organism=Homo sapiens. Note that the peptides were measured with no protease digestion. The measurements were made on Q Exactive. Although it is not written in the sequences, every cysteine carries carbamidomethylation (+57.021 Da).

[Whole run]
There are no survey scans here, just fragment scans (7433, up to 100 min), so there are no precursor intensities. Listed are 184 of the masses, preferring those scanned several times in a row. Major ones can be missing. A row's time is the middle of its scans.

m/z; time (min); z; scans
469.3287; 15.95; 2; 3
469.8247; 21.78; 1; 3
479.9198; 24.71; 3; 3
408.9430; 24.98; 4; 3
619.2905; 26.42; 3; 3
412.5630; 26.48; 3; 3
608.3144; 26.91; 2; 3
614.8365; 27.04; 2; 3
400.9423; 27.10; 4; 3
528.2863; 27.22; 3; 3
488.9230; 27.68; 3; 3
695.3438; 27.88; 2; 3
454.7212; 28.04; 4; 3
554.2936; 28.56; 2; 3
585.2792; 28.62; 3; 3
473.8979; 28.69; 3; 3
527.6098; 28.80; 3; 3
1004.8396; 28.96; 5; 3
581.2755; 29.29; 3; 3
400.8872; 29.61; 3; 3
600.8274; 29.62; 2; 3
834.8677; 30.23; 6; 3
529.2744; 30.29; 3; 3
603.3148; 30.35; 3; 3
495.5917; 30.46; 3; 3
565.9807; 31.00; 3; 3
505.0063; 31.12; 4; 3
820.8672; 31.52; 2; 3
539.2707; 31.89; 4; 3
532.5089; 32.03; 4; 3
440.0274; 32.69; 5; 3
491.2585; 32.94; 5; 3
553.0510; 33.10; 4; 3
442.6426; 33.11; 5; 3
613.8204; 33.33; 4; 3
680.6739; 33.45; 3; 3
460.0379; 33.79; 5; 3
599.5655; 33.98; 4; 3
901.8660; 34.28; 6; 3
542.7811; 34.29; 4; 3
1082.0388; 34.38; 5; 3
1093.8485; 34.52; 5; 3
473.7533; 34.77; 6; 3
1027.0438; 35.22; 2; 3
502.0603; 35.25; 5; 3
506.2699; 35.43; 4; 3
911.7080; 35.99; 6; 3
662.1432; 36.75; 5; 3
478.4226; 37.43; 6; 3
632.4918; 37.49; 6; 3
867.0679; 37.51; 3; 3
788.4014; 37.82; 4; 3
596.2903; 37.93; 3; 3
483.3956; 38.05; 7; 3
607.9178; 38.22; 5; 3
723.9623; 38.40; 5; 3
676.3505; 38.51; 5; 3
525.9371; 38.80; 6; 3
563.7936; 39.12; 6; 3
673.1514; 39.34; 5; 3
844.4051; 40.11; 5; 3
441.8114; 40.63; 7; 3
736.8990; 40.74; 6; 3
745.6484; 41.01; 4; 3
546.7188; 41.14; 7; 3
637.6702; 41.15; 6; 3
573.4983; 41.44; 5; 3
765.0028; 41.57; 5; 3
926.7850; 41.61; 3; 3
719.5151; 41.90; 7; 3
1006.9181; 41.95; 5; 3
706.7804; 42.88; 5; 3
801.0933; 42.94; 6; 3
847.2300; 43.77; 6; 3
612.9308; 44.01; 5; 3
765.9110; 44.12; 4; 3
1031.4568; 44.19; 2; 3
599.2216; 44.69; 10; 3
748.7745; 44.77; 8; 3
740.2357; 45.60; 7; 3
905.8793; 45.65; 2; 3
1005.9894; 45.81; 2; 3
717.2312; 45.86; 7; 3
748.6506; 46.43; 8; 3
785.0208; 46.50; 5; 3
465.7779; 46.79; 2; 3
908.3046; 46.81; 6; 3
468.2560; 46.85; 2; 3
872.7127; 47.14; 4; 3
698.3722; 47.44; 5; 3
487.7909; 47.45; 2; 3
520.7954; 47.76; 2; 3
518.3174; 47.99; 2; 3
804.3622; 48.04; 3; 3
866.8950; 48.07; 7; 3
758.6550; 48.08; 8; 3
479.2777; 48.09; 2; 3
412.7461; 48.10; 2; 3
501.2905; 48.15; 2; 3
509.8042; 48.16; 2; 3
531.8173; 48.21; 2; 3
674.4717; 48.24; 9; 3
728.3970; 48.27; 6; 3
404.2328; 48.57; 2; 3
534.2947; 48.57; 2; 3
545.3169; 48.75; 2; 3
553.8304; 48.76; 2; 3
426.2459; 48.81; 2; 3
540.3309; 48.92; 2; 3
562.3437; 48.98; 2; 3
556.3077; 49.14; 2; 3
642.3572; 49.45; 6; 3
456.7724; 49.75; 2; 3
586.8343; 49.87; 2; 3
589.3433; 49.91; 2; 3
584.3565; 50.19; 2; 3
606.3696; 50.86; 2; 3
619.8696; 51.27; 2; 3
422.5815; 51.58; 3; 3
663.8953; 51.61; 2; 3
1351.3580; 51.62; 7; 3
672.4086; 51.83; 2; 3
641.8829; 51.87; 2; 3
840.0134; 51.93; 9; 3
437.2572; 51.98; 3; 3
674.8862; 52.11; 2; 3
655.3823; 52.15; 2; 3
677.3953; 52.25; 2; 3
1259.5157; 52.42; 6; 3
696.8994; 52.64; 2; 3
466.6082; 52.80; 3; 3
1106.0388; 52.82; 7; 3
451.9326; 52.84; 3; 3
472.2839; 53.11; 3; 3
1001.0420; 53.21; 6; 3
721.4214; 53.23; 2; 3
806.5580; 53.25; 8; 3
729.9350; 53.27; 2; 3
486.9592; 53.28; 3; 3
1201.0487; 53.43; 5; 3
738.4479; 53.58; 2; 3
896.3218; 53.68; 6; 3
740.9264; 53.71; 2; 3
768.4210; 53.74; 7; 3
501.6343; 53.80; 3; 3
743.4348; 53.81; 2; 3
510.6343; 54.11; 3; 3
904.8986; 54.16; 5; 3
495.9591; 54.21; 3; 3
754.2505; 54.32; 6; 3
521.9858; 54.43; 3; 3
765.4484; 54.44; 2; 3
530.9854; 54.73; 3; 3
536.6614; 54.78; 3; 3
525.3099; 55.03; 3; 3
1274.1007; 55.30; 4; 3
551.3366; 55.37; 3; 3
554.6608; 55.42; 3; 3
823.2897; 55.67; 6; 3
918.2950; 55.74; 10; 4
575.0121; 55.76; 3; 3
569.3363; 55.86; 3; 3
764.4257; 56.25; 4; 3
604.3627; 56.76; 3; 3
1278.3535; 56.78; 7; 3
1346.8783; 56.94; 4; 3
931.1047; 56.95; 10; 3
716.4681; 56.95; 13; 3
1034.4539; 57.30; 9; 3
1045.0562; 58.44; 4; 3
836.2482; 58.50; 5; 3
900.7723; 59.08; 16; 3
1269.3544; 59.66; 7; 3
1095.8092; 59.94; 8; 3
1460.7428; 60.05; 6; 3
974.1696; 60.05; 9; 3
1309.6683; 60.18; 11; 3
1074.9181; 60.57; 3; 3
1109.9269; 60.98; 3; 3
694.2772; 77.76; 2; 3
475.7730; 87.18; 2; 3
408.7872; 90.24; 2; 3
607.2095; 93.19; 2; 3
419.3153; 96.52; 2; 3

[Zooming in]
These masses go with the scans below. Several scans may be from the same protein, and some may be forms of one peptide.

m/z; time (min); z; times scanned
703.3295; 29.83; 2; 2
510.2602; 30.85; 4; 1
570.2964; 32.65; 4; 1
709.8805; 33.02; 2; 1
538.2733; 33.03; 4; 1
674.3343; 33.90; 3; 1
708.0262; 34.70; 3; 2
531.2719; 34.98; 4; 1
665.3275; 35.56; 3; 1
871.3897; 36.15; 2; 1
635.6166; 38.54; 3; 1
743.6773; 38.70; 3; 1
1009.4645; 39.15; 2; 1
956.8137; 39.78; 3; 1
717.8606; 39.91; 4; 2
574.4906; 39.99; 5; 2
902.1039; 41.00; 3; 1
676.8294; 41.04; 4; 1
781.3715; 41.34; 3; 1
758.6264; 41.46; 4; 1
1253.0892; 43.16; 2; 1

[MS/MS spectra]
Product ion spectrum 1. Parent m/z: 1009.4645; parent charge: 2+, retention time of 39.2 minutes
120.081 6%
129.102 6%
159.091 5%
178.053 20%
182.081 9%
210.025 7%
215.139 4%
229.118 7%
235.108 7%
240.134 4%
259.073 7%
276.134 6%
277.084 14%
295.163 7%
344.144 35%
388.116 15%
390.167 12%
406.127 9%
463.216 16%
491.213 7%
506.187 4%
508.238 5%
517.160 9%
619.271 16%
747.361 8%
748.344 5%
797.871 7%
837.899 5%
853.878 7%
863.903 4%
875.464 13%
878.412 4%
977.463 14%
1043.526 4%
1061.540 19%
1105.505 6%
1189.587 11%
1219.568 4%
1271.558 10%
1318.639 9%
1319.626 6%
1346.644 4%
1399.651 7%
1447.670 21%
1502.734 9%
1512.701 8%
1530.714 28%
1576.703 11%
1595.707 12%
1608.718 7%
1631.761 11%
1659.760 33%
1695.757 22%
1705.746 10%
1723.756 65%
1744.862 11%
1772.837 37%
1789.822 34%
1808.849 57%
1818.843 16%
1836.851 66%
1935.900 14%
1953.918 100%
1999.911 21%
What it could be:
- LDDFQKKWQEEM(ox)ELY	almost certain
Fragment assignments: y1 (182.081), y2 (295.163), y9 (1271.558), y10 (1399.651), y12++ (837.899), y13 (1789.822), b2 (229.118), b3 (344.144), b4 (491.213), b5 (619.271), b6 (747.361), b7 (875.464), b8 (1061.540), b9 (1189.587), b10 (1318.639), b11 (1447.670), b12++ (797.871), b13 (1723.756), b14 (1836.851), b8-H2O (1043.526), b12-CH4SO (1530.714), b12-H2O (1576.703), b13-CH4SO (1659.760), b13-H2O (1705.746), b13-NH3++ (853.878), b14-CH4SO (1772.837), b14-H2O (1818.843), a4 (463.216), a13 (1695.757), a14 (1808.849), precursor-CH4SO++ (977.463), int(EM(ox)-H2O) (259.073), int(FQ) (276.134), int(EM(ox)) (277.084), int(EEM(ox)-H2O) (388.116), int(M(ox)EL) (390.167), int(EEM(ox)) (406.127), int(DDFQ) (506.187), imm F (120.081), imm W (159.091)

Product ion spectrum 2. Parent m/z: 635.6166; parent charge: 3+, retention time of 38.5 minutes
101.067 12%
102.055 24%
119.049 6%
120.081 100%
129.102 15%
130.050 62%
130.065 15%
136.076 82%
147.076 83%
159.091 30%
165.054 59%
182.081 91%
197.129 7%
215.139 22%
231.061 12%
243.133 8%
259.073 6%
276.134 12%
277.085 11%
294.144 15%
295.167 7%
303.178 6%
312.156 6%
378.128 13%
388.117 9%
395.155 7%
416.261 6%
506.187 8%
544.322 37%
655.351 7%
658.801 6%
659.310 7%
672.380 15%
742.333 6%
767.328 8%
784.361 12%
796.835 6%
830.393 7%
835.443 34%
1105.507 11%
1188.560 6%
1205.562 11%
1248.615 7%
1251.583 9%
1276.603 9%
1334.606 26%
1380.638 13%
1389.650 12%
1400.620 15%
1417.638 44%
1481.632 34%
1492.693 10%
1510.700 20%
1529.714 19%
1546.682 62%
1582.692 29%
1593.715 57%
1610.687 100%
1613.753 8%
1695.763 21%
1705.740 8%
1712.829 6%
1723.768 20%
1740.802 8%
Relative to scan 1, the neutral mass is about 113.09 Da lighter. Recurring here: scan 1's y1 and y2. Shifted by that mass: scan 1's b3 to 231.061 (b2 here), b4 to 378.128 (b3 here), b5 to 506.187 (b4 here), b10 to 1205.562 (b9 here), b11 to 1334.606 (b10 here).
What it could be:
- DDFQKKWQEEM(ox)ELY	almost certain
Fragment assignments: y1 (182.081), y2 (295.167), b2 (231.061), b3 (378.128), b4 (506.187), b9 (1205.562), b10 (1334.606), b11 (1481.632), b12 (1610.687), b13 (1723.768), y11-NH3 (1510.700), b10-H2O++ (658.801), b11-CH4SO (1417.638), b12-CH4SO (1546.682), b12-H2O++ (796.835), b13-H2O (1705.740), a12 (1582.692), a13 (1695.763), imm E (102.055), imm F (120.081), imm Y (136.076), imm W (159.091)

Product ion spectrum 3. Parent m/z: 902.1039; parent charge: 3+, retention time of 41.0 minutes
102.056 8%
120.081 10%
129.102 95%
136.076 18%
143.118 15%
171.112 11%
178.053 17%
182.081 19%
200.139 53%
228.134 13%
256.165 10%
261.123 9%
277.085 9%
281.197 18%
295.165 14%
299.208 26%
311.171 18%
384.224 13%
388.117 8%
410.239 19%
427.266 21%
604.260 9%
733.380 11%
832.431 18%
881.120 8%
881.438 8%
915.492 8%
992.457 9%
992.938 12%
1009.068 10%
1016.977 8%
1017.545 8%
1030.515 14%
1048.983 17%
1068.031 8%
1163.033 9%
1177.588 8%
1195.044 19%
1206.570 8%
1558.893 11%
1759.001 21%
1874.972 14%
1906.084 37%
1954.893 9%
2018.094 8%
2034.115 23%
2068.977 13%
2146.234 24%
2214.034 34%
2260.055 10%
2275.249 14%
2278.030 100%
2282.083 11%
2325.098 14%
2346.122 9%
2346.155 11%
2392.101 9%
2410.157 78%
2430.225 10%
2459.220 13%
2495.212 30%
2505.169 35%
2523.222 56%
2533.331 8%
Against scan 1, this peptide measures about 686.38 Da heavier. Recurring here: scan 1's y1 and y2. Shifted by that mass: that scan's b2 to 915.492 (b8 here), b3 to 1030.515 (b9 here), b4 to 1177.588 (b10 here), b13 to 2410.157 (b19 here), b14 to 2523.222 (b20 here).
What it could be:
- AKVQPYLDDFQKKWQEEM(ox)ELY	highly likely
Fragment assignments: y1 (182.081), y2 (295.165), y17 (2278.030), y19 (2505.169), b2 (200.139), b3 (299.208), b4 (427.266), b8 (915.492), b9 (1030.515), b10 (1177.588), b19 (2410.157), b20 (2523.222), y17-CH4SO (2214.034), y18-NH3++ (1195.044), b3-H2O (281.197), b4-NH3 (410.239), b20-CH4SO (2459.220), a20 (2495.212), int(VQ) (228.134), int(PY) (261.123), int(EM(ox)) (277.085), int(PYLDD) (604.260), imm E (102.056), imm F (120.081), imm Y (136.076)

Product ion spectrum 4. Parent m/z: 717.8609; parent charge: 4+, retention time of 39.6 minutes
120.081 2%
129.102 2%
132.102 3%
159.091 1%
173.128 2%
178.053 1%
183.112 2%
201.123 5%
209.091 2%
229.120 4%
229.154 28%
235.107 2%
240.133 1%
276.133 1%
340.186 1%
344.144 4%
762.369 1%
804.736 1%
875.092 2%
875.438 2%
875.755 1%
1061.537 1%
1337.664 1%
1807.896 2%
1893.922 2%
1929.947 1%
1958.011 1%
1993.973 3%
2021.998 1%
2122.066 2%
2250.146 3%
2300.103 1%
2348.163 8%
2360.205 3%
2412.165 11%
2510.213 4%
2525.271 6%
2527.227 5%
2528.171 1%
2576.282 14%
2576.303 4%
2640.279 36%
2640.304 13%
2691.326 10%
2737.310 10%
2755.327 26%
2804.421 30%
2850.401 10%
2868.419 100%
Relative to scan 1, the neutral mass is about 850.50 Da heavier. Recurring here: scan 1's b2, b3 and b8. Shifted by that mass: scan 1's y9 to 2122.066 (y16 here), y10 to 2250.146 (y17 here), y13 to 2640.304 (y20 here).
What it could be:
- LDDFQKKWQEEM(ox)ELYRQKVEPL	highly likely
Fragment assignments: y1 (132.102), y2 (229.154), y14 (1807.896), y15 (1993.973), y16 (2122.066), y17 (2250.146), y19 (2525.271), y20 (2640.304), y21 (2755.327), b2 (229.120), b3 (344.144), b8 (1061.537), b18 (2412.165), b18+++ (804.736), b20 (2640.279), b21 (2737.310), y3-H2O (340.186), y18-H2O (2360.205), y20-CH4SO (2576.303), y21-CH4SO (2691.326), b18-CH4SO (2348.163), b20-CH4SO (2576.282), a2 (201.123), precursor (2868.419), int(FQ) (276.133), imm F (120.081), imm W (159.091)

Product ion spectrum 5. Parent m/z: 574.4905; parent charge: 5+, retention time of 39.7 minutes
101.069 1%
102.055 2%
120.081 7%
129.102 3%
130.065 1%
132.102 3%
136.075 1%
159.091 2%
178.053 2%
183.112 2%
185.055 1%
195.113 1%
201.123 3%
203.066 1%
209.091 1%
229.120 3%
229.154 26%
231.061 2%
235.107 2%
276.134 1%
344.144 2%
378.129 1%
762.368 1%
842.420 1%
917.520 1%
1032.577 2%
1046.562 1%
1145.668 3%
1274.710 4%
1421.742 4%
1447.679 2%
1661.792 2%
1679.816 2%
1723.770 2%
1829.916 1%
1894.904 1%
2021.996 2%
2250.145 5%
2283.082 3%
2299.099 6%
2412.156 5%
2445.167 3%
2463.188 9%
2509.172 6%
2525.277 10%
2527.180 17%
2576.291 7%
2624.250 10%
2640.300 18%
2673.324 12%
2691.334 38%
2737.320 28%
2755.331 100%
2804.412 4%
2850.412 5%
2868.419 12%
The same neutral mass as scan 4, at another charge and at about the same time. Shared peaks include scan 4's b18, b20, b21, y1, y2, y17, y19 and y21.
What it could be:
- LDDFQKKWQEEM(ox)ELYRQKVEPL	almost certain
Fragment assignments: y1 (132.102), y2 (229.154), y8 (1032.577), y9 (1145.668), y10 (1274.710), y11 (1421.742), y13 (1679.816), y17 (2250.145), y19 (2525.277), y19+++ (842.420), y21 (2755.331), b2 (229.120), b3 (344.144), b11 (1447.679), b13 (1723.770), b18 (2412.156), b20 (2640.300), b21 (2737.320), y20-CH4SO (2576.291), y21-CH4SO (2691.334), b21-CH4SO (2673.324), a2 (201.123), precursor (2868.419), int(DD-CO) (203.066), int(DD) (231.061), int(FQ) (276.134), int(DDF) (378.129), imm Q (101.069), imm E (102.055), imm F (120.081), imm Y (136.075), imm W (159.091)

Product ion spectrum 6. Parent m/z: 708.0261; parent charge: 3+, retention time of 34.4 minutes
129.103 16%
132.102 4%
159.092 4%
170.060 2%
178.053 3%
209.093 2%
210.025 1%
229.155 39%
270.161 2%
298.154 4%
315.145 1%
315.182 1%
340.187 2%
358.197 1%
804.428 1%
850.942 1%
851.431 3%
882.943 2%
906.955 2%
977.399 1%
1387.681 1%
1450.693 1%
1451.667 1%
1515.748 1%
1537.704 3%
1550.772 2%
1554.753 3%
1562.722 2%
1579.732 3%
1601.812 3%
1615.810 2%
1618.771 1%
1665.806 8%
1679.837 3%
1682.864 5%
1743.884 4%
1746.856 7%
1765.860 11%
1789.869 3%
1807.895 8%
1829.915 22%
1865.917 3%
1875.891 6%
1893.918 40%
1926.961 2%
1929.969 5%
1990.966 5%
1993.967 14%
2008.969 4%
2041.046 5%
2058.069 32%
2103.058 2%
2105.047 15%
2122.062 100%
Compared with scan 4, this peptide measures about 746.36 Da lighter. The peaks in common include that scan's y1, y2, y14 and y15. Shifted by that mass: that scan's b8 to 315.182 (b2 here), b18 to 1665.806 (b12 here), b20 to 1893.918 (b14 here), b21 to 1990.966 (b15 here).
What it could be:
- KWQEEM(ox)ELYRQKVEPL	almost certain
Fragment assignments: y1 (132.102), y2 (229.155), y3 (358.197), y12 (1550.772), y13 (1679.837), y14 (1807.895), y15 (1993.967), b2 (315.182), b7 (977.399), b11 (1537.704), b12 (1665.806), b13++ (882.943), b14 (1893.918), b15 (1990.966), y3-H2O (340.187), y14-CH4SO (1743.884), y14-H2O (1789.869), y15-CH4SO (1929.969), b2-NH3 (298.154), b12-CH4SO (1601.812), b13-H2O (1746.856), b14-CH4SO (1829.915), b14-H2O (1875.891), b15-CH4SO (1926.961), a14 (1865.917), precursor (2122.062), imm W (159.092)

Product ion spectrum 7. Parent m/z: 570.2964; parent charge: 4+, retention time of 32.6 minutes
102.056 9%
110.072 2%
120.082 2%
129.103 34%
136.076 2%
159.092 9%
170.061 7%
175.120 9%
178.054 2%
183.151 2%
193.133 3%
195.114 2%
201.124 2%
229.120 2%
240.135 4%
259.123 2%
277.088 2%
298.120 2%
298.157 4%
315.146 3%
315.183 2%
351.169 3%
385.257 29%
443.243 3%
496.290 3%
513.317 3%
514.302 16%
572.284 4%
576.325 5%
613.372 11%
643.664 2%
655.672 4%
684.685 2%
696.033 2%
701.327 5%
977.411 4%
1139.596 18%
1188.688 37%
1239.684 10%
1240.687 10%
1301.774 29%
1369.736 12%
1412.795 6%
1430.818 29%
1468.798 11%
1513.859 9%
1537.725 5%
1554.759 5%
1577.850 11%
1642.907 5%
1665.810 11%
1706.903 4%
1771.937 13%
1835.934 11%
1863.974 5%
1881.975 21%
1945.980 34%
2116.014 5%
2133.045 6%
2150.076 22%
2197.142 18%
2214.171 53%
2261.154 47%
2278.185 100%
Against scan 6, the neutral mass is about 156.10 Da heavier. Shared peaks include that scan's b2, b7, b11 and b12. Shifted by that mass: that scan's y2 to 385.257 (y3 here), y3 to 514.302 (y4 here), y12 to 1706.903 (y13 here), y13 to 1835.934 (y14 here), y15 to 2150.076 (y16 here).
What it could be:
- KWQEEM(ox)ELYRQKVEPLR	almost certain
Fragment assignments: y1 (175.120), y3 (385.257), y3++ (193.133), y4 (514.302), y5 (613.372), y8++ (513.317), y9 (1188.688), y10 (1301.774), y11 (1430.818), y12 (1577.850), y13 (1706.903), y14 (1835.934), y16 (2150.076), b2 (315.183), b3 (443.243), b4 (572.284), b5 (701.327), b5++ (351.169), b7 (977.411), b11 (1537.725), b12 (1665.810), y4-H2O (496.290), y11-H2O (1412.795), y12-CH4SO (1513.859), y13-CH4SO (1642.907), y14-CH4SO (1771.937), y15-H2O (1945.980), y16-NH3 (2133.045), b2-NH3 (298.157), precursor++ (1139.596), precursor (2278.185), int(VE-CO) (201.124), int(VE) (229.120), int(EM(ox)) (277.088), int(WQ) (315.146), int(YRQK) (576.325), imm E (102.056), imm Y (136.076), imm W (159.092)

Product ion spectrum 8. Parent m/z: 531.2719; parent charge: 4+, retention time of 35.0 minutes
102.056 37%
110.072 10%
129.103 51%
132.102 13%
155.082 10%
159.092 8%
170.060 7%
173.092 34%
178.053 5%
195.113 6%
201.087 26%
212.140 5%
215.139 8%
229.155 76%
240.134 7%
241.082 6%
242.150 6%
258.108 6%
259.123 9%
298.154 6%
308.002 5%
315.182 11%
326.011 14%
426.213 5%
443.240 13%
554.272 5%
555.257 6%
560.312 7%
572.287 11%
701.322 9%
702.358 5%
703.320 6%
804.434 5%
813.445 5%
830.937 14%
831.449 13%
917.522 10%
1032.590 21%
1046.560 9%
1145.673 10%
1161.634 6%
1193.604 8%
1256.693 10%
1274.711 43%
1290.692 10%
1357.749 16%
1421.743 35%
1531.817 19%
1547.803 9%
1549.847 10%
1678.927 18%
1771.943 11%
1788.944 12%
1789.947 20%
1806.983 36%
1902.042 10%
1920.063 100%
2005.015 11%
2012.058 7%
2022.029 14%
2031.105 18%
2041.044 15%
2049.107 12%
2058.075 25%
Same neutral mass as scan 6, in a different charge state. Shared peaks include that scan's b2, y1 and y2.
What it could be:
- KWQEEM(ox)ELYRQKVEPL	almost certain
Fragment assignments: y1 (132.102), y2 (229.155), y8 (1032.590), y9 (1145.673), y10 (1274.711), y11 (1421.743), b2 (315.182), b3 (443.240), b4 (572.287), b5 (701.322), y10-H2O (1256.693), y11-CH4SO (1357.749), b2-NH3 (298.154), b3-NH3 (426.213), b4-H2O (554.272), b4-NH3 (555.257), imm E (102.056), imm W (159.092)

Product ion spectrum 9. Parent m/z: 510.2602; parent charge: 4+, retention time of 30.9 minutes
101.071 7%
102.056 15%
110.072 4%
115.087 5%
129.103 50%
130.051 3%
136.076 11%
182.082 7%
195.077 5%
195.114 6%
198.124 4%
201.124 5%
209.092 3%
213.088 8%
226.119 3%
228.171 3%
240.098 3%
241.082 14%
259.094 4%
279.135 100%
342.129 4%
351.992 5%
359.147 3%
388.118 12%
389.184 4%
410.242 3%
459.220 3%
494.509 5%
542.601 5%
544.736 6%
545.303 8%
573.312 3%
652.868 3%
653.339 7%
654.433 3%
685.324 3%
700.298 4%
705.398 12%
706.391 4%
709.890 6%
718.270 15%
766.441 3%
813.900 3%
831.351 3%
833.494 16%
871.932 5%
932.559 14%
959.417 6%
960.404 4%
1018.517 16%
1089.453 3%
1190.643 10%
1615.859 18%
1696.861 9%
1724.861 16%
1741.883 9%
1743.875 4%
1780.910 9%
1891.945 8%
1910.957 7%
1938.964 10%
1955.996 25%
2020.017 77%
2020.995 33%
What it could be:
- QEM(ox)SKDLEEVKAKVQPY	almost certain
Fragment assignments: y1 (182.082), y2 (279.135), y6 (705.398), y7 (833.494), y8 (932.559), y10 (1190.643), y12++ (709.890), y14+++ (545.303), y15 (1780.910), y3-H2O (389.184), y14-H2O (1615.859), y16-H2O (1891.945), b2-H2O (240.098), b2-NH3 (241.082), b3-NH3 (388.118), b6-NH3 (718.270), b6-H2O++ (359.147), b7-NH3 (831.351), b8-H2O (959.417), b8-NH3 (960.404), b9-NH3 (1089.453), b9-H2O++ (544.736), b15-H2O (1741.883), b15-NH3++ (871.932), a1 (101.071), int(QP-CO) (198.124), int(QP) (226.119), int(VK) (228.171), int(EE) (259.094), imm E (102.056), imm Y (136.076)

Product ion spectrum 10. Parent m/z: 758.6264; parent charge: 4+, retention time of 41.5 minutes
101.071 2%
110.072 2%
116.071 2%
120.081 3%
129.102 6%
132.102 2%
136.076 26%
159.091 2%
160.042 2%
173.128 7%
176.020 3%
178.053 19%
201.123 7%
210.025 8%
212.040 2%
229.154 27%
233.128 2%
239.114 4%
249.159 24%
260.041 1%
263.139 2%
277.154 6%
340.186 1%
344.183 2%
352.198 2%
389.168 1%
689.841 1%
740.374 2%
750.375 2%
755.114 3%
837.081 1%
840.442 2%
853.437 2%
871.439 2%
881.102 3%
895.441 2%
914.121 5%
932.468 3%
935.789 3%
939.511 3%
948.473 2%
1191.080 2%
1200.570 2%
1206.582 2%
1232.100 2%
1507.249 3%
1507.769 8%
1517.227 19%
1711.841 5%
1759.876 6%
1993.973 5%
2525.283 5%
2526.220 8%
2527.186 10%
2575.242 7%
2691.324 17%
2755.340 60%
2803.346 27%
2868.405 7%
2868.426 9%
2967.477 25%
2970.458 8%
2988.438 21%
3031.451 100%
Against scan 5, this peptide measures about 163.06 Da heavier. The peaks in common include that scan's y1, y2, y19 and y21. Moved by the same mass: scan 5's b18 to 2575.242 (b19 here), b20 to 2803.346 (b21 here).
What it could be:
- YLDDFQKKWQEEM(ox)ELYRQKVEPL	highly likely
Fragment assignments: y1 (132.102), y2 (229.154), y15 (1993.973), y19 (2525.283), y21 (2755.340), y22 (2868.426), b2 (277.154), b19 (2575.242), b21 (2803.346), y3-H2O (340.186), y14-H2O++ (895.441), y21-CH4SO (2691.324), a2 (249.159), imm Q (101.071), imm F (120.081), imm Y (136.076), imm W (159.091)

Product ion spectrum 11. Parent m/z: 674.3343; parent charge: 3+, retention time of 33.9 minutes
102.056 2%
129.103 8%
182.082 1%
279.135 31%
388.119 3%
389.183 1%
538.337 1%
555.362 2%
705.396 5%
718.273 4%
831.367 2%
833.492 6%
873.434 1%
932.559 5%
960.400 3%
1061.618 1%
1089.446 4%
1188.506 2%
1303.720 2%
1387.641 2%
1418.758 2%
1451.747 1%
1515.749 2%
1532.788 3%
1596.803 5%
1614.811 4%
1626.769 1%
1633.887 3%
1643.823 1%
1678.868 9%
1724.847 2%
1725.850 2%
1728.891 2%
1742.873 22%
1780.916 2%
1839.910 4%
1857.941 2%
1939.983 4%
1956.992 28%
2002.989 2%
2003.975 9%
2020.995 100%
Relative to scan 9, this peptide measures about 17.03 Da lighter. Recurring here: scan 9's y1, y2, y6, y7, y8 and y15.
What it could be:
- (pyro)-QEM(ox)SKDLEEVKAKVQPY	almost certain
Fragment assignments: y1 (182.082), y2 (279.135), y6 (705.396), y7 (833.492), y8 (932.559), y11 (1303.720), y12 (1418.758), y14 (1633.887), y15 (1780.916), b3 (388.119), b6 (718.273), b8 (960.400), b9 (1089.446), b10 (1188.506), b12 (1387.641), b13 (1515.749), b14 (1614.811), b15 (1742.873), b16 (1839.910), y3-H2O (389.183), b13-CH4SO (1451.747), b14-H2O (1596.803), b15-CH4SO (1678.868), b15-H2O (1724.847), b15-NH3 (1725.850), precursor (2020.995), imm E (102.056)

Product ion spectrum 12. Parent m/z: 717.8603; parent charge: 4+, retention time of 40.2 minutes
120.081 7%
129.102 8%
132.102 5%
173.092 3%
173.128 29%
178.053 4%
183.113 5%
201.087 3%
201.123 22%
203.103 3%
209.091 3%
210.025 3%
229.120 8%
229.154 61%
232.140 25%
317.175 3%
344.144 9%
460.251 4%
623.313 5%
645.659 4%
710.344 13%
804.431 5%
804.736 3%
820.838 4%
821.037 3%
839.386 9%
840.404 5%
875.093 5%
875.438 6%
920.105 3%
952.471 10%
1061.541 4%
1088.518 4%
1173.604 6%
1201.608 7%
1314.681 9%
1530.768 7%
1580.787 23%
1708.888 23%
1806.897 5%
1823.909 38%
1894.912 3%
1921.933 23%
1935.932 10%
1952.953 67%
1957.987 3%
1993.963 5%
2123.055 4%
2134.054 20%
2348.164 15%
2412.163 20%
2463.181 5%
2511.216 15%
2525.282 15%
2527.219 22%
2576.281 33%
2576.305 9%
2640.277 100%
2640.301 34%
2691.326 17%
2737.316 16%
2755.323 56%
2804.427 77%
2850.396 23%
Same precursor as scan 4. Shared peaks include that scan's b20, b21, y1, y2, y15, y19, y20 and y21.
What it could be:
- LDDFQKKWQEEM(ox)ELYRQKVEPL	highly likely
Fragment assignments: y1 (132.102), y2 (229.154), y15 (1993.963), y19 (2525.282), y20 (2640.301), y21 (2755.323), b2 (229.120), b3 (344.144), b8 (1061.541), b18 (2412.163), b19 (2511.216), b20 (2640.277), b21 (2737.316), y20-CH4SO (2576.305), y21-CH4SO (2691.326), b18-CH4SO (2348.164), b20-CH4SO (2576.281), a2 (201.123), imm F (120.081)

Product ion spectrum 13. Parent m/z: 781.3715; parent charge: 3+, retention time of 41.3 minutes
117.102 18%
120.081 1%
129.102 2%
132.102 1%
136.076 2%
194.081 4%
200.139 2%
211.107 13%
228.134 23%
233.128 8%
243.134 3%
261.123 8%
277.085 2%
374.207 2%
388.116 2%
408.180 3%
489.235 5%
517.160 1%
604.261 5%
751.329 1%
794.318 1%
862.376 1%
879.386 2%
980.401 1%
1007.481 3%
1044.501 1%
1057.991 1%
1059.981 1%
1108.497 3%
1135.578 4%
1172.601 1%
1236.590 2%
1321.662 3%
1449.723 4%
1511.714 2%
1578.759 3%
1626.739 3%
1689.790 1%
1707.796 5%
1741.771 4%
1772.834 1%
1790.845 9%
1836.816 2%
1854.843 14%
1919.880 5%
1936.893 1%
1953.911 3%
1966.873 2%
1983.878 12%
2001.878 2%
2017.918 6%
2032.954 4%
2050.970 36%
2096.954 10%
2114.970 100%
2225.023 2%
What it could be:
- VQPYLDDFQKKWQEEM(ox)EL	almost certain
Fragment assignments: y1 (132.102), y3 (408.180), y6 (794.318), y7 (980.401), y8 (1108.497), y9 (1236.590), y11 (1511.714), y12 (1626.739), y13 (1741.771), y14 (1854.843), y15 (2017.918), y16 (2114.970), y16++ (1057.991), b2 (228.134), y2-H2O (243.134), y8-CH4SO (1044.501), y13-H2O++ (862.376), y14-CH4SO (1790.845), y15-CH4SO (1953.911), y16-CH4SO (2050.970), y16-H2O (2096.954), y17-H2O (2225.023), b2-NH3 (211.107), a2 (200.139), int(PY-CO) (233.128), int(PY) (261.123), int(EM(ox)) (277.085), int(PYL) (374.207), int(PYLD) (489.235), int(PYLDD) (604.261), int(PYLDDF) (751.329), imm F (120.081), imm Y (136.076)

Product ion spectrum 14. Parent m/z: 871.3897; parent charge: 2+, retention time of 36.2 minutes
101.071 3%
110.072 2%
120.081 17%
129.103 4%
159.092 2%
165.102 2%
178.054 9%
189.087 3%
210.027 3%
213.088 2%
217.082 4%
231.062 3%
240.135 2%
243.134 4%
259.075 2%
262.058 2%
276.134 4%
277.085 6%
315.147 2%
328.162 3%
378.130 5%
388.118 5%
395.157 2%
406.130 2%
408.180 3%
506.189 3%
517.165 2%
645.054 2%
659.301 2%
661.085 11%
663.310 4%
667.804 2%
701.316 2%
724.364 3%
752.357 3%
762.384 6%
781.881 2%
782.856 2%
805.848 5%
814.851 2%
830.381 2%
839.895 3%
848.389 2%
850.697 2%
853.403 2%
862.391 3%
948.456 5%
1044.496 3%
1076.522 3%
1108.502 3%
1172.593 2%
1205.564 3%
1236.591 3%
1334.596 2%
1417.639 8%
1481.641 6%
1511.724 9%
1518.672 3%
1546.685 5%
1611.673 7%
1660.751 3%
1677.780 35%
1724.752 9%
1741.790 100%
Against scan 2, this peptide measures about 163.06 Da lighter. Recurring here: scan 2's b2, b3, b4, b9, b10 and b11.
What it could be:
- DDFQKKWQEEM(ox)EL	almost certain
Fragment assignments: y3 (408.180), y8 (1108.502), y9 (1236.591), y11 (1511.724), b2 (231.062), b3 (378.130), b4 (506.189), b6 (762.384), b7 (948.456), b8 (1076.522), b9 (1205.564), b10 (1334.596), b10++ (667.804), b11 (1481.641), b12++ (805.848), y2-H2O (243.134), y8-CH4SO (1044.496), y9-CH4SO (1172.593), b10-NH3++ (659.301), b11-CH4SO (1417.639), b12-CH4SO (1546.685), precursor-H2O++ (862.391), precursor (1741.790), int(EEM(ox)-H2O) (388.118), int(EEM(ox)) (406.130), imm Q (101.071), imm F (120.081), imm W (159.092)

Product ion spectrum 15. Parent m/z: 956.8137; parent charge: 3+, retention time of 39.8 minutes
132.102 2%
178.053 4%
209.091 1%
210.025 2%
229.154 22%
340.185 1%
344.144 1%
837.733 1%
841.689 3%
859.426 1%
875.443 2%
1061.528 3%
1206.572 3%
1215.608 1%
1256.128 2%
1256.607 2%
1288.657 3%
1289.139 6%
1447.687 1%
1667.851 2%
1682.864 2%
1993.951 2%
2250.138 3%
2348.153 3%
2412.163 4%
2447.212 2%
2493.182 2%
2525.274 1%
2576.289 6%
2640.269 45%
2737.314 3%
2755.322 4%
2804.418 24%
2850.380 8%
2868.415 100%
Same neutral mass as scan 5, at another charge and at about the same time. Recurring here: that scan's b18, b20, b21, y1, y2, y17, y19 and y21.
What it could be:
- LDDFQKKWQEEM(ox)ELYRQKVEPL	highly likely
Fragment assignments: y1 (132.102), y2 (229.154), y15 (1993.951), y17 (2250.138), y19 (2525.274), y21 (2755.322), b3 (344.144), b8 (1061.528), b11 (1447.687), b18 (2412.163), b18++ (1206.572), b19++ (1256.128), b20 (2640.269), b21 (2737.314), y3-H2O (340.185), y20-CH4SO (2576.289), b18-CH4SO (2348.153), b19-CH4SO (2447.212), b19-H2O (2493.182), precursor (2868.415)

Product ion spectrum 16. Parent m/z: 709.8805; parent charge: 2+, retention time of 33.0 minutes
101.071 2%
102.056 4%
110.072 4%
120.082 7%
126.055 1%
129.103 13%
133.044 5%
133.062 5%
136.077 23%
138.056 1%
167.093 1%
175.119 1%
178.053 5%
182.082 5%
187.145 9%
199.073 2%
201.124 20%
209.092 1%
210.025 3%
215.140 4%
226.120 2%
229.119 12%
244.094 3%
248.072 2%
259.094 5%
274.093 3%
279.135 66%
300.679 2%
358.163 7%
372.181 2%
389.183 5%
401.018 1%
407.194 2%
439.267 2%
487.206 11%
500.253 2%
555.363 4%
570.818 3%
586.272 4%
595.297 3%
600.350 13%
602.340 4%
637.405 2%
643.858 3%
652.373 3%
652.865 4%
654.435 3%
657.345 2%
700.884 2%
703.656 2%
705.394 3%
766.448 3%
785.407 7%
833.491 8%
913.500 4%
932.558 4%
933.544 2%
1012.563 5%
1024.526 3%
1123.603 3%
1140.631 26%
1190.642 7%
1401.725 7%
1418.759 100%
Against scan 9, the neutral mass is about 619.27 Da lighter. Recurring here: scan 9's y1, y2, y6, y7, y8 and y10.
What it could be:
- DLEEVKAKVQPY	almost certain
Fragment assignments: y1 (182.082), y2 (279.135), y3 (407.194), y6 (705.394), y7 (833.491), y8 (932.558), y10 (1190.642), y11++ (652.373), b2 (229.119), b3 (358.163), b4 (487.206), b5 (586.272), b7 (785.407), b8 (913.500), b9 (1012.563), b10 (1140.631), b10++ (570.818), y3-H2O (389.183), y11-NH3++ (643.858), b10-NH3 (1123.603), a2 (201.124), precursor-H2O++ (700.884), precursor (1418.759), int(QP) (226.120), int(EE) (259.094), int(LEE) (372.181), imm Q (101.071), imm E (102.056), imm Y (136.077)

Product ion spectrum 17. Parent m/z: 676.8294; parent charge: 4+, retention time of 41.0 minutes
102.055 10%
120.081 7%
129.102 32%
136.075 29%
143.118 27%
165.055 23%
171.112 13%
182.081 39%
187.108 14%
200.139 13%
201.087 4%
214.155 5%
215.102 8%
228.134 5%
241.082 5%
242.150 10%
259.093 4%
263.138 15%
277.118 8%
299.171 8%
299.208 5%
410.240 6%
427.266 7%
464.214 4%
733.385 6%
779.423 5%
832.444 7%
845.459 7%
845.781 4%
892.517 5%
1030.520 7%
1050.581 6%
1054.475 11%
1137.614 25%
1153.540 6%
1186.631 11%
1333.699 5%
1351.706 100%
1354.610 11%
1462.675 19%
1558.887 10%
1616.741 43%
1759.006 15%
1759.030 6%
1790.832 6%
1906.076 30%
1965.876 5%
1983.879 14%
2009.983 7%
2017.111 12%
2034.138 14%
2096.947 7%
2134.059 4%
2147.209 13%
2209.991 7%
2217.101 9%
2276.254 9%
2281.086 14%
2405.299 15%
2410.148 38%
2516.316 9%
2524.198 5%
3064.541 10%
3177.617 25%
Same neutral mass as scan 3, in a different charge state and at about the same time. Recurring here: that scan's b2, b3, b4, b9, b19 and y1.
What it could be:
- AKVQPYLDDFQKKWQEEM(ox)ELY	highly likely
Fragment assignments: y1 (182.081), b2 (200.139), b3 (299.208), b4 (427.266), b9 (1030.520), b17 (2134.059), b18 (2281.086), b19 (2410.148), b4-NH3 (410.240), b18-CH4SO (2217.101), imm E (102.055), imm F (120.081), imm Y (136.075)

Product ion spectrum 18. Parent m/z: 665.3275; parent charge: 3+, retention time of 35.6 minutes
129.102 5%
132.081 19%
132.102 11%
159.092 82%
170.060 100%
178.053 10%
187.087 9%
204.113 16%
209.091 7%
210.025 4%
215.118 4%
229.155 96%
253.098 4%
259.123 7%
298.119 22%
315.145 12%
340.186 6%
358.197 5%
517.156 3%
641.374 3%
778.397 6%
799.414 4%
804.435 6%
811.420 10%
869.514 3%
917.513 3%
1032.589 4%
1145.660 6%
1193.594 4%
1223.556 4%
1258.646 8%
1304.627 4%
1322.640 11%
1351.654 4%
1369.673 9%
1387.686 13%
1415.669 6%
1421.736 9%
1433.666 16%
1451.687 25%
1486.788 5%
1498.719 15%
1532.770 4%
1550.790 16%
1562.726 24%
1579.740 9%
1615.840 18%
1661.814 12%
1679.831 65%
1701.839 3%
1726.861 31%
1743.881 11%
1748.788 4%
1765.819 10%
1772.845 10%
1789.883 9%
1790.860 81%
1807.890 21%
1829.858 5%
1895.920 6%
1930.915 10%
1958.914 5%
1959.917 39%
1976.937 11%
Against scan 6, this peptide measures about 128.10 Da lighter. Recurring here: that scan's y1, y2, y3, y12, y13 and y14. Shifted by that mass: that scan's b14 to 1765.819 (b13 here).
What it could be:
- WQEEM(ox)ELYRQKVEPL	almost certain
Fragment assignments: y1 (132.102), y2 (229.155), y3 (358.197), y7 (869.514), y8 (1032.589), y9 (1145.660), y11 (1421.736), y12 (1550.790), y13 (1679.831), y14 (1807.890), b2 (315.145), b13 (1765.819), y3-H2O (340.186), y12-CH4SO (1486.788), y12-H2O (1532.770), y13-CH4SO (1615.840), y13-H2O (1661.814), y14-CH4SO (1743.881), y14-H2O (1789.883), y14-NH3 (1790.860), b2-NH3 (298.119), b13-NH3 (1748.788), imm W (159.092)

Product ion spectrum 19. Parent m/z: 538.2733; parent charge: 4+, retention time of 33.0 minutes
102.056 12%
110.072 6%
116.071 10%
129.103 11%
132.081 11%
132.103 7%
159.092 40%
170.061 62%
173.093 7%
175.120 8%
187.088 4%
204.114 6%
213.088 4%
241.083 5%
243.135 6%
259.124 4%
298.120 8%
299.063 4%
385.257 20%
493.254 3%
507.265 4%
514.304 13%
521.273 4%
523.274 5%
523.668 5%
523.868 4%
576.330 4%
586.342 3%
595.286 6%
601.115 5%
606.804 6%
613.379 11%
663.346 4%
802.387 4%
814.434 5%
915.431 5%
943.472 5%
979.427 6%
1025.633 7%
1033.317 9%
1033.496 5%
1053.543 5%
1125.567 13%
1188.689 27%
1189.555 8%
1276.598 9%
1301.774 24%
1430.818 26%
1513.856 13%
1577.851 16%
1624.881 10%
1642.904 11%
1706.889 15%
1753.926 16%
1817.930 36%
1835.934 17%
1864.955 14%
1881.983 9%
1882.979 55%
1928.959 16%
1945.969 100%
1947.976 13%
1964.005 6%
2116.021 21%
Against scan 7, the neutral mass is about 128.09 Da lighter. Shared peaks include scan 7's y3, y4, y9, y10, y11, y12, y13 and y14.
What it could be:
- WQEEM(ox)ELYRQKVEPLR	almost certain
Fragment assignments: y1 (175.120), y3 (385.257), y4 (514.304), y8 (1025.633), y9 (1188.689), y10 (1301.774), y11 (1430.818), y12 (1577.851), y13 (1706.889), y14 (1835.934), y15 (1964.005), y12-CH4SO (1513.856), y13-CH4SO (1642.904), y14-H2O (1817.930), b2-NH3 (298.120), int(EL) (243.135), int(YRQK) (576.330), imm E (102.056), imm W (159.092)

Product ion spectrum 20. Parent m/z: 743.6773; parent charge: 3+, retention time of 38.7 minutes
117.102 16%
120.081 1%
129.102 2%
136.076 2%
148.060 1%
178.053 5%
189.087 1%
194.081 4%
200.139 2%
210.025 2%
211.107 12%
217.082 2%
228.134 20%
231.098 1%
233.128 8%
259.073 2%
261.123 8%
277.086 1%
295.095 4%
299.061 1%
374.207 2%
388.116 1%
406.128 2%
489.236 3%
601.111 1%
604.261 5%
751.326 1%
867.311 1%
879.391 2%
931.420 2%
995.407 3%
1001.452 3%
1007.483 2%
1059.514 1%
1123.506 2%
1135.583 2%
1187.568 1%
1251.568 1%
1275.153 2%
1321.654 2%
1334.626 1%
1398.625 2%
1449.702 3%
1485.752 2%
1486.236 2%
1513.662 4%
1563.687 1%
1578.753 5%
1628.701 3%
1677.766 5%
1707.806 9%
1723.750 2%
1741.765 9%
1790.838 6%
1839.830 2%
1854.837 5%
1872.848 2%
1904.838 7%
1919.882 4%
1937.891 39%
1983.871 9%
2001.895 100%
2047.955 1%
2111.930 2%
Compared with scan 13, the neutral mass is about 113.08 Da lighter. Shared peaks include scan 13's b2. Shifted by that mass: that scan's y3 to 295.095 (y2 here), y7 to 867.311 (y6 here), y8 to 995.407 (y7 here), y9 to 1123.506 (y8 here), y11 to 1398.625 (y10 here).
What it could be:
- VQPYLDDFQKKWQEEM(ox)E	almost certain
Fragment assignments: y1 (148.060), y2 (295.095), y6 (867.311), y7 (995.407), y8 (1123.506), y9 (1251.568), y10 (1398.625), y11 (1513.662), y12 (1628.701), y13 (1741.765), y14 (1904.838), y15 (2001.895), y15++ (1001.452), b2 (228.134), y2-CH4SO (231.098), y2-H2O (277.086), y3-H2O (406.128), y7-CH4SO (931.420), y8-CH4SO (1059.514), y9-CH4SO (1187.568), y13-CH4SO (1677.766), y13-H2O (1723.750), y15-CH4SO (1937.891), y15-H2O (1983.871), y16-H2O (2111.930), b2-NH3 (211.107), a2 (200.139), int(PY-CO) (233.128), int(PY) (261.123), int(PYL) (374.207), int(PYLD) (489.236), int(PYLDD) (604.261), int(PYLDDF) (751.326), imm F (120.081), imm Y (136.076)

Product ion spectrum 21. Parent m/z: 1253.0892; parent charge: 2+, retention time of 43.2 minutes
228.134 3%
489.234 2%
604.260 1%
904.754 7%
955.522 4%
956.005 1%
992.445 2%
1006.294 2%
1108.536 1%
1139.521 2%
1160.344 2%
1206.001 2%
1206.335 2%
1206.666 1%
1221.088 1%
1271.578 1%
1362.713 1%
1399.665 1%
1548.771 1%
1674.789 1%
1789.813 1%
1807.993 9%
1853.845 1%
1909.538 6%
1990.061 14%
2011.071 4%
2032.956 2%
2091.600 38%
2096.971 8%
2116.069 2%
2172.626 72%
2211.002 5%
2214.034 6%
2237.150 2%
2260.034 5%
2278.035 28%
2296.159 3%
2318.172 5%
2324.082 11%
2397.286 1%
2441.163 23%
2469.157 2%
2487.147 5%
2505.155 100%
Compared with scan 13, the neutral mass is about 163.07 Da heavier. The peaks in common include that scan's b2. Shifted by that mass: scan 13's y8 to 1271.578 (y9 here), y9 to 1399.665 (y10 here), y11 to 1674.789 (y12 here), y12 to 1789.813 (y13 here), y16 to 2278.035 (y17 here).
What it could be:
- VQPYLDDFQKKWQEEM(ox)ELY	almost certain
Fragment assignments: y9 (1271.578), y10 (1399.665), y12 (1674.789), y13 (1789.813), y17 (2278.035), y17++ (1139.521), b2 (228.134), b11 (1362.713), b12 (1548.771), b17 (2211.002), b18 (2324.082), y17-CH4SO (2214.034), y17-H2O (2260.034), precursor-CH4SO++ (1221.088), precursor (2505.155)

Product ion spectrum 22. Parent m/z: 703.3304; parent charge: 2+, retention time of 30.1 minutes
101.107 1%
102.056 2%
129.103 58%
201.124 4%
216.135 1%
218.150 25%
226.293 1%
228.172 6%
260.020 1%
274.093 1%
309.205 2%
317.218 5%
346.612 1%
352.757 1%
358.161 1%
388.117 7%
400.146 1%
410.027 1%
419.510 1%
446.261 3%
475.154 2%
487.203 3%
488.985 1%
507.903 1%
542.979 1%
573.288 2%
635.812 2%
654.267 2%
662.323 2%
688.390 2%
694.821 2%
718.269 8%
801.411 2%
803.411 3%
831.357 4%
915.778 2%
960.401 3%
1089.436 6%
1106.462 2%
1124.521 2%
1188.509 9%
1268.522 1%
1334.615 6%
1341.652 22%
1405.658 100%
Relative to scan 11, this peptide measures about 615.33 Da lighter. Shared peaks include scan 11's b3, b6, b8, b9 and b10. Moved by the same mass: scan 11's y7 to 218.150 (y2 here), y8 to 317.218 (y3 here), y11 to 688.390 (y6 here), y12 to 803.411 (y7 here).
What it could be:
- (pyro)-QEM(ox)SKDLEEVKA	almost certain
Fragment assignments: y2 (218.150), y3 (317.218), y4 (446.261), y6 (688.390), y7 (803.411), b3 (388.117), b4 (475.154), b6 (718.269), b7 (831.357), b8 (960.401), b9 (1089.436), b10 (1188.509), y2-NH3 (201.124), precursor-NH3++ (694.821), precursor (1405.658), int(DLE) (358.161), int(DLEE) (487.203), imm K (101.107), imm E (102.056)

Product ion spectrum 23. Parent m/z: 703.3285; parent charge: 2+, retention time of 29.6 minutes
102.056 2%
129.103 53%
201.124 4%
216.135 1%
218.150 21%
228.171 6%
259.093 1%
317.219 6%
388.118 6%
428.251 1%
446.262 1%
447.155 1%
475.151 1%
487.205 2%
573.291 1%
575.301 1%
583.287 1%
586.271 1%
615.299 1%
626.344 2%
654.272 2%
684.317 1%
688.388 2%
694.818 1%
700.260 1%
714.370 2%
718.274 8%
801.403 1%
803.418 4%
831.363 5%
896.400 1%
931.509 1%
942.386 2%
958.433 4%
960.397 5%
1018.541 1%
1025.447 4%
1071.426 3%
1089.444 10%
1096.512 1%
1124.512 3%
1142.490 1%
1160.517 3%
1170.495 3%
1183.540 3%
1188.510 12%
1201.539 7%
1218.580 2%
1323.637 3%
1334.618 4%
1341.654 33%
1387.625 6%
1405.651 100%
Same precursor as scan 22. Shared peaks include that scan's b8, b9, b10, y2, y3, y4, y6 and y7.
What it could be:
- (pyro)-QEM(ox)SKDLEEVKA	almost certain
Fragment assignments: y2 (218.150), y3 (317.219), y4 (446.262), y5 (575.301), y6 (688.388), y7 (803.418), y8 (931.509), y9 (1018.541), y10++ (583.287), b3 (388.118), b4 (475.151), b6 (718.274), b7 (831.363), b8 (960.397), b9 (1089.444), b10 (1188.510), y2-NH3 (201.124), y4-H2O (428.251), b6-CH4SO (654.272), b6-H2O (700.260), b8-CH4SO (896.400), b8-H2O (942.386), b9-CH4SO (1025.447), b9-H2O (1071.426), b10-CH4SO (1124.512), b10-H2O (1170.495), a4 (447.155), a10 (1160.517), precursor-NH3++ (694.818), precursor (1405.651), int(DLEE) (487.205), imm E (102.056)

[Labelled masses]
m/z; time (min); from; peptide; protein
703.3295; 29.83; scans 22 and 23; (pyro)-QEM(ox)SKDLEEVKA; APOA1
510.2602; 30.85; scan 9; QEM(ox)SKDLEEVKAKVQPY; APOA1
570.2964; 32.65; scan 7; KWQEEM(ox)ELYRQKVEPLR; APOA1
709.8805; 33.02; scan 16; DLEEVKAKVQPY; APOA1
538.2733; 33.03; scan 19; WQEEM(ox)ELYRQKVEPLR; APOA1
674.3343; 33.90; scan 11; (pyro)-QEM(ox)SKDLEEVKAKVQPY; APOA1
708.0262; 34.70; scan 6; KWQEEM(ox)ELYRQKVEPL; APOA1
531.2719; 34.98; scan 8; KWQEEM(ox)ELYRQKVEPL; APOA1
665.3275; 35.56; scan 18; WQEEM(ox)ELYRQKVEPL; APOA1
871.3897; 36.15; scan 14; DDFQKKWQEEM(ox)EL; APOA1
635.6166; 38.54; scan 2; DDFQKKWQEEM(ox)ELY; APOA1
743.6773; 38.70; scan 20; VQPYLDDFQKKWQEEM(ox)E; APOA1
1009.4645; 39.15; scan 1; LDDFQKKWQEEM(ox)ELY; APOA1
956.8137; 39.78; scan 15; LDDFQKKWQEEM(ox)ELYRQKVEPL; APOA1
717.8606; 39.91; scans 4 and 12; LDDFQKKWQEEM(ox)ELYRQKVEPL; APOA1
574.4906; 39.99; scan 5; LDDFQKKWQEEM(ox)ELYRQKVEPL; APOA1
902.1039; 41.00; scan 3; AKVQPYLDDFQKKWQEEM(ox)ELY; APOA1
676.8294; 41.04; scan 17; AKVQPYLDDFQKKWQEEM(ox)ELY; APOA1
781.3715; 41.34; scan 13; VQPYLDDFQKKWQEEM(ox)EL; APOA1
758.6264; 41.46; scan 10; YLDDFQKKWQEEM(ox)ELYRQKVEPL; APOA1
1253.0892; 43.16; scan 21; VQPYLDDFQKKWQEEM(ox)ELY; APOA1

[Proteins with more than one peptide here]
- Scans 1, 2, 3, 4, 5, 6, 7, 8, 9, 10, 11, 12, 13, 14, 15, 16, 17, 18, 19, 20, 21, 22 and 23: 16 peptides of Apolipoprotein A-I (APOA1, P02647). These scans cover residues 108-147 of its 267 residues.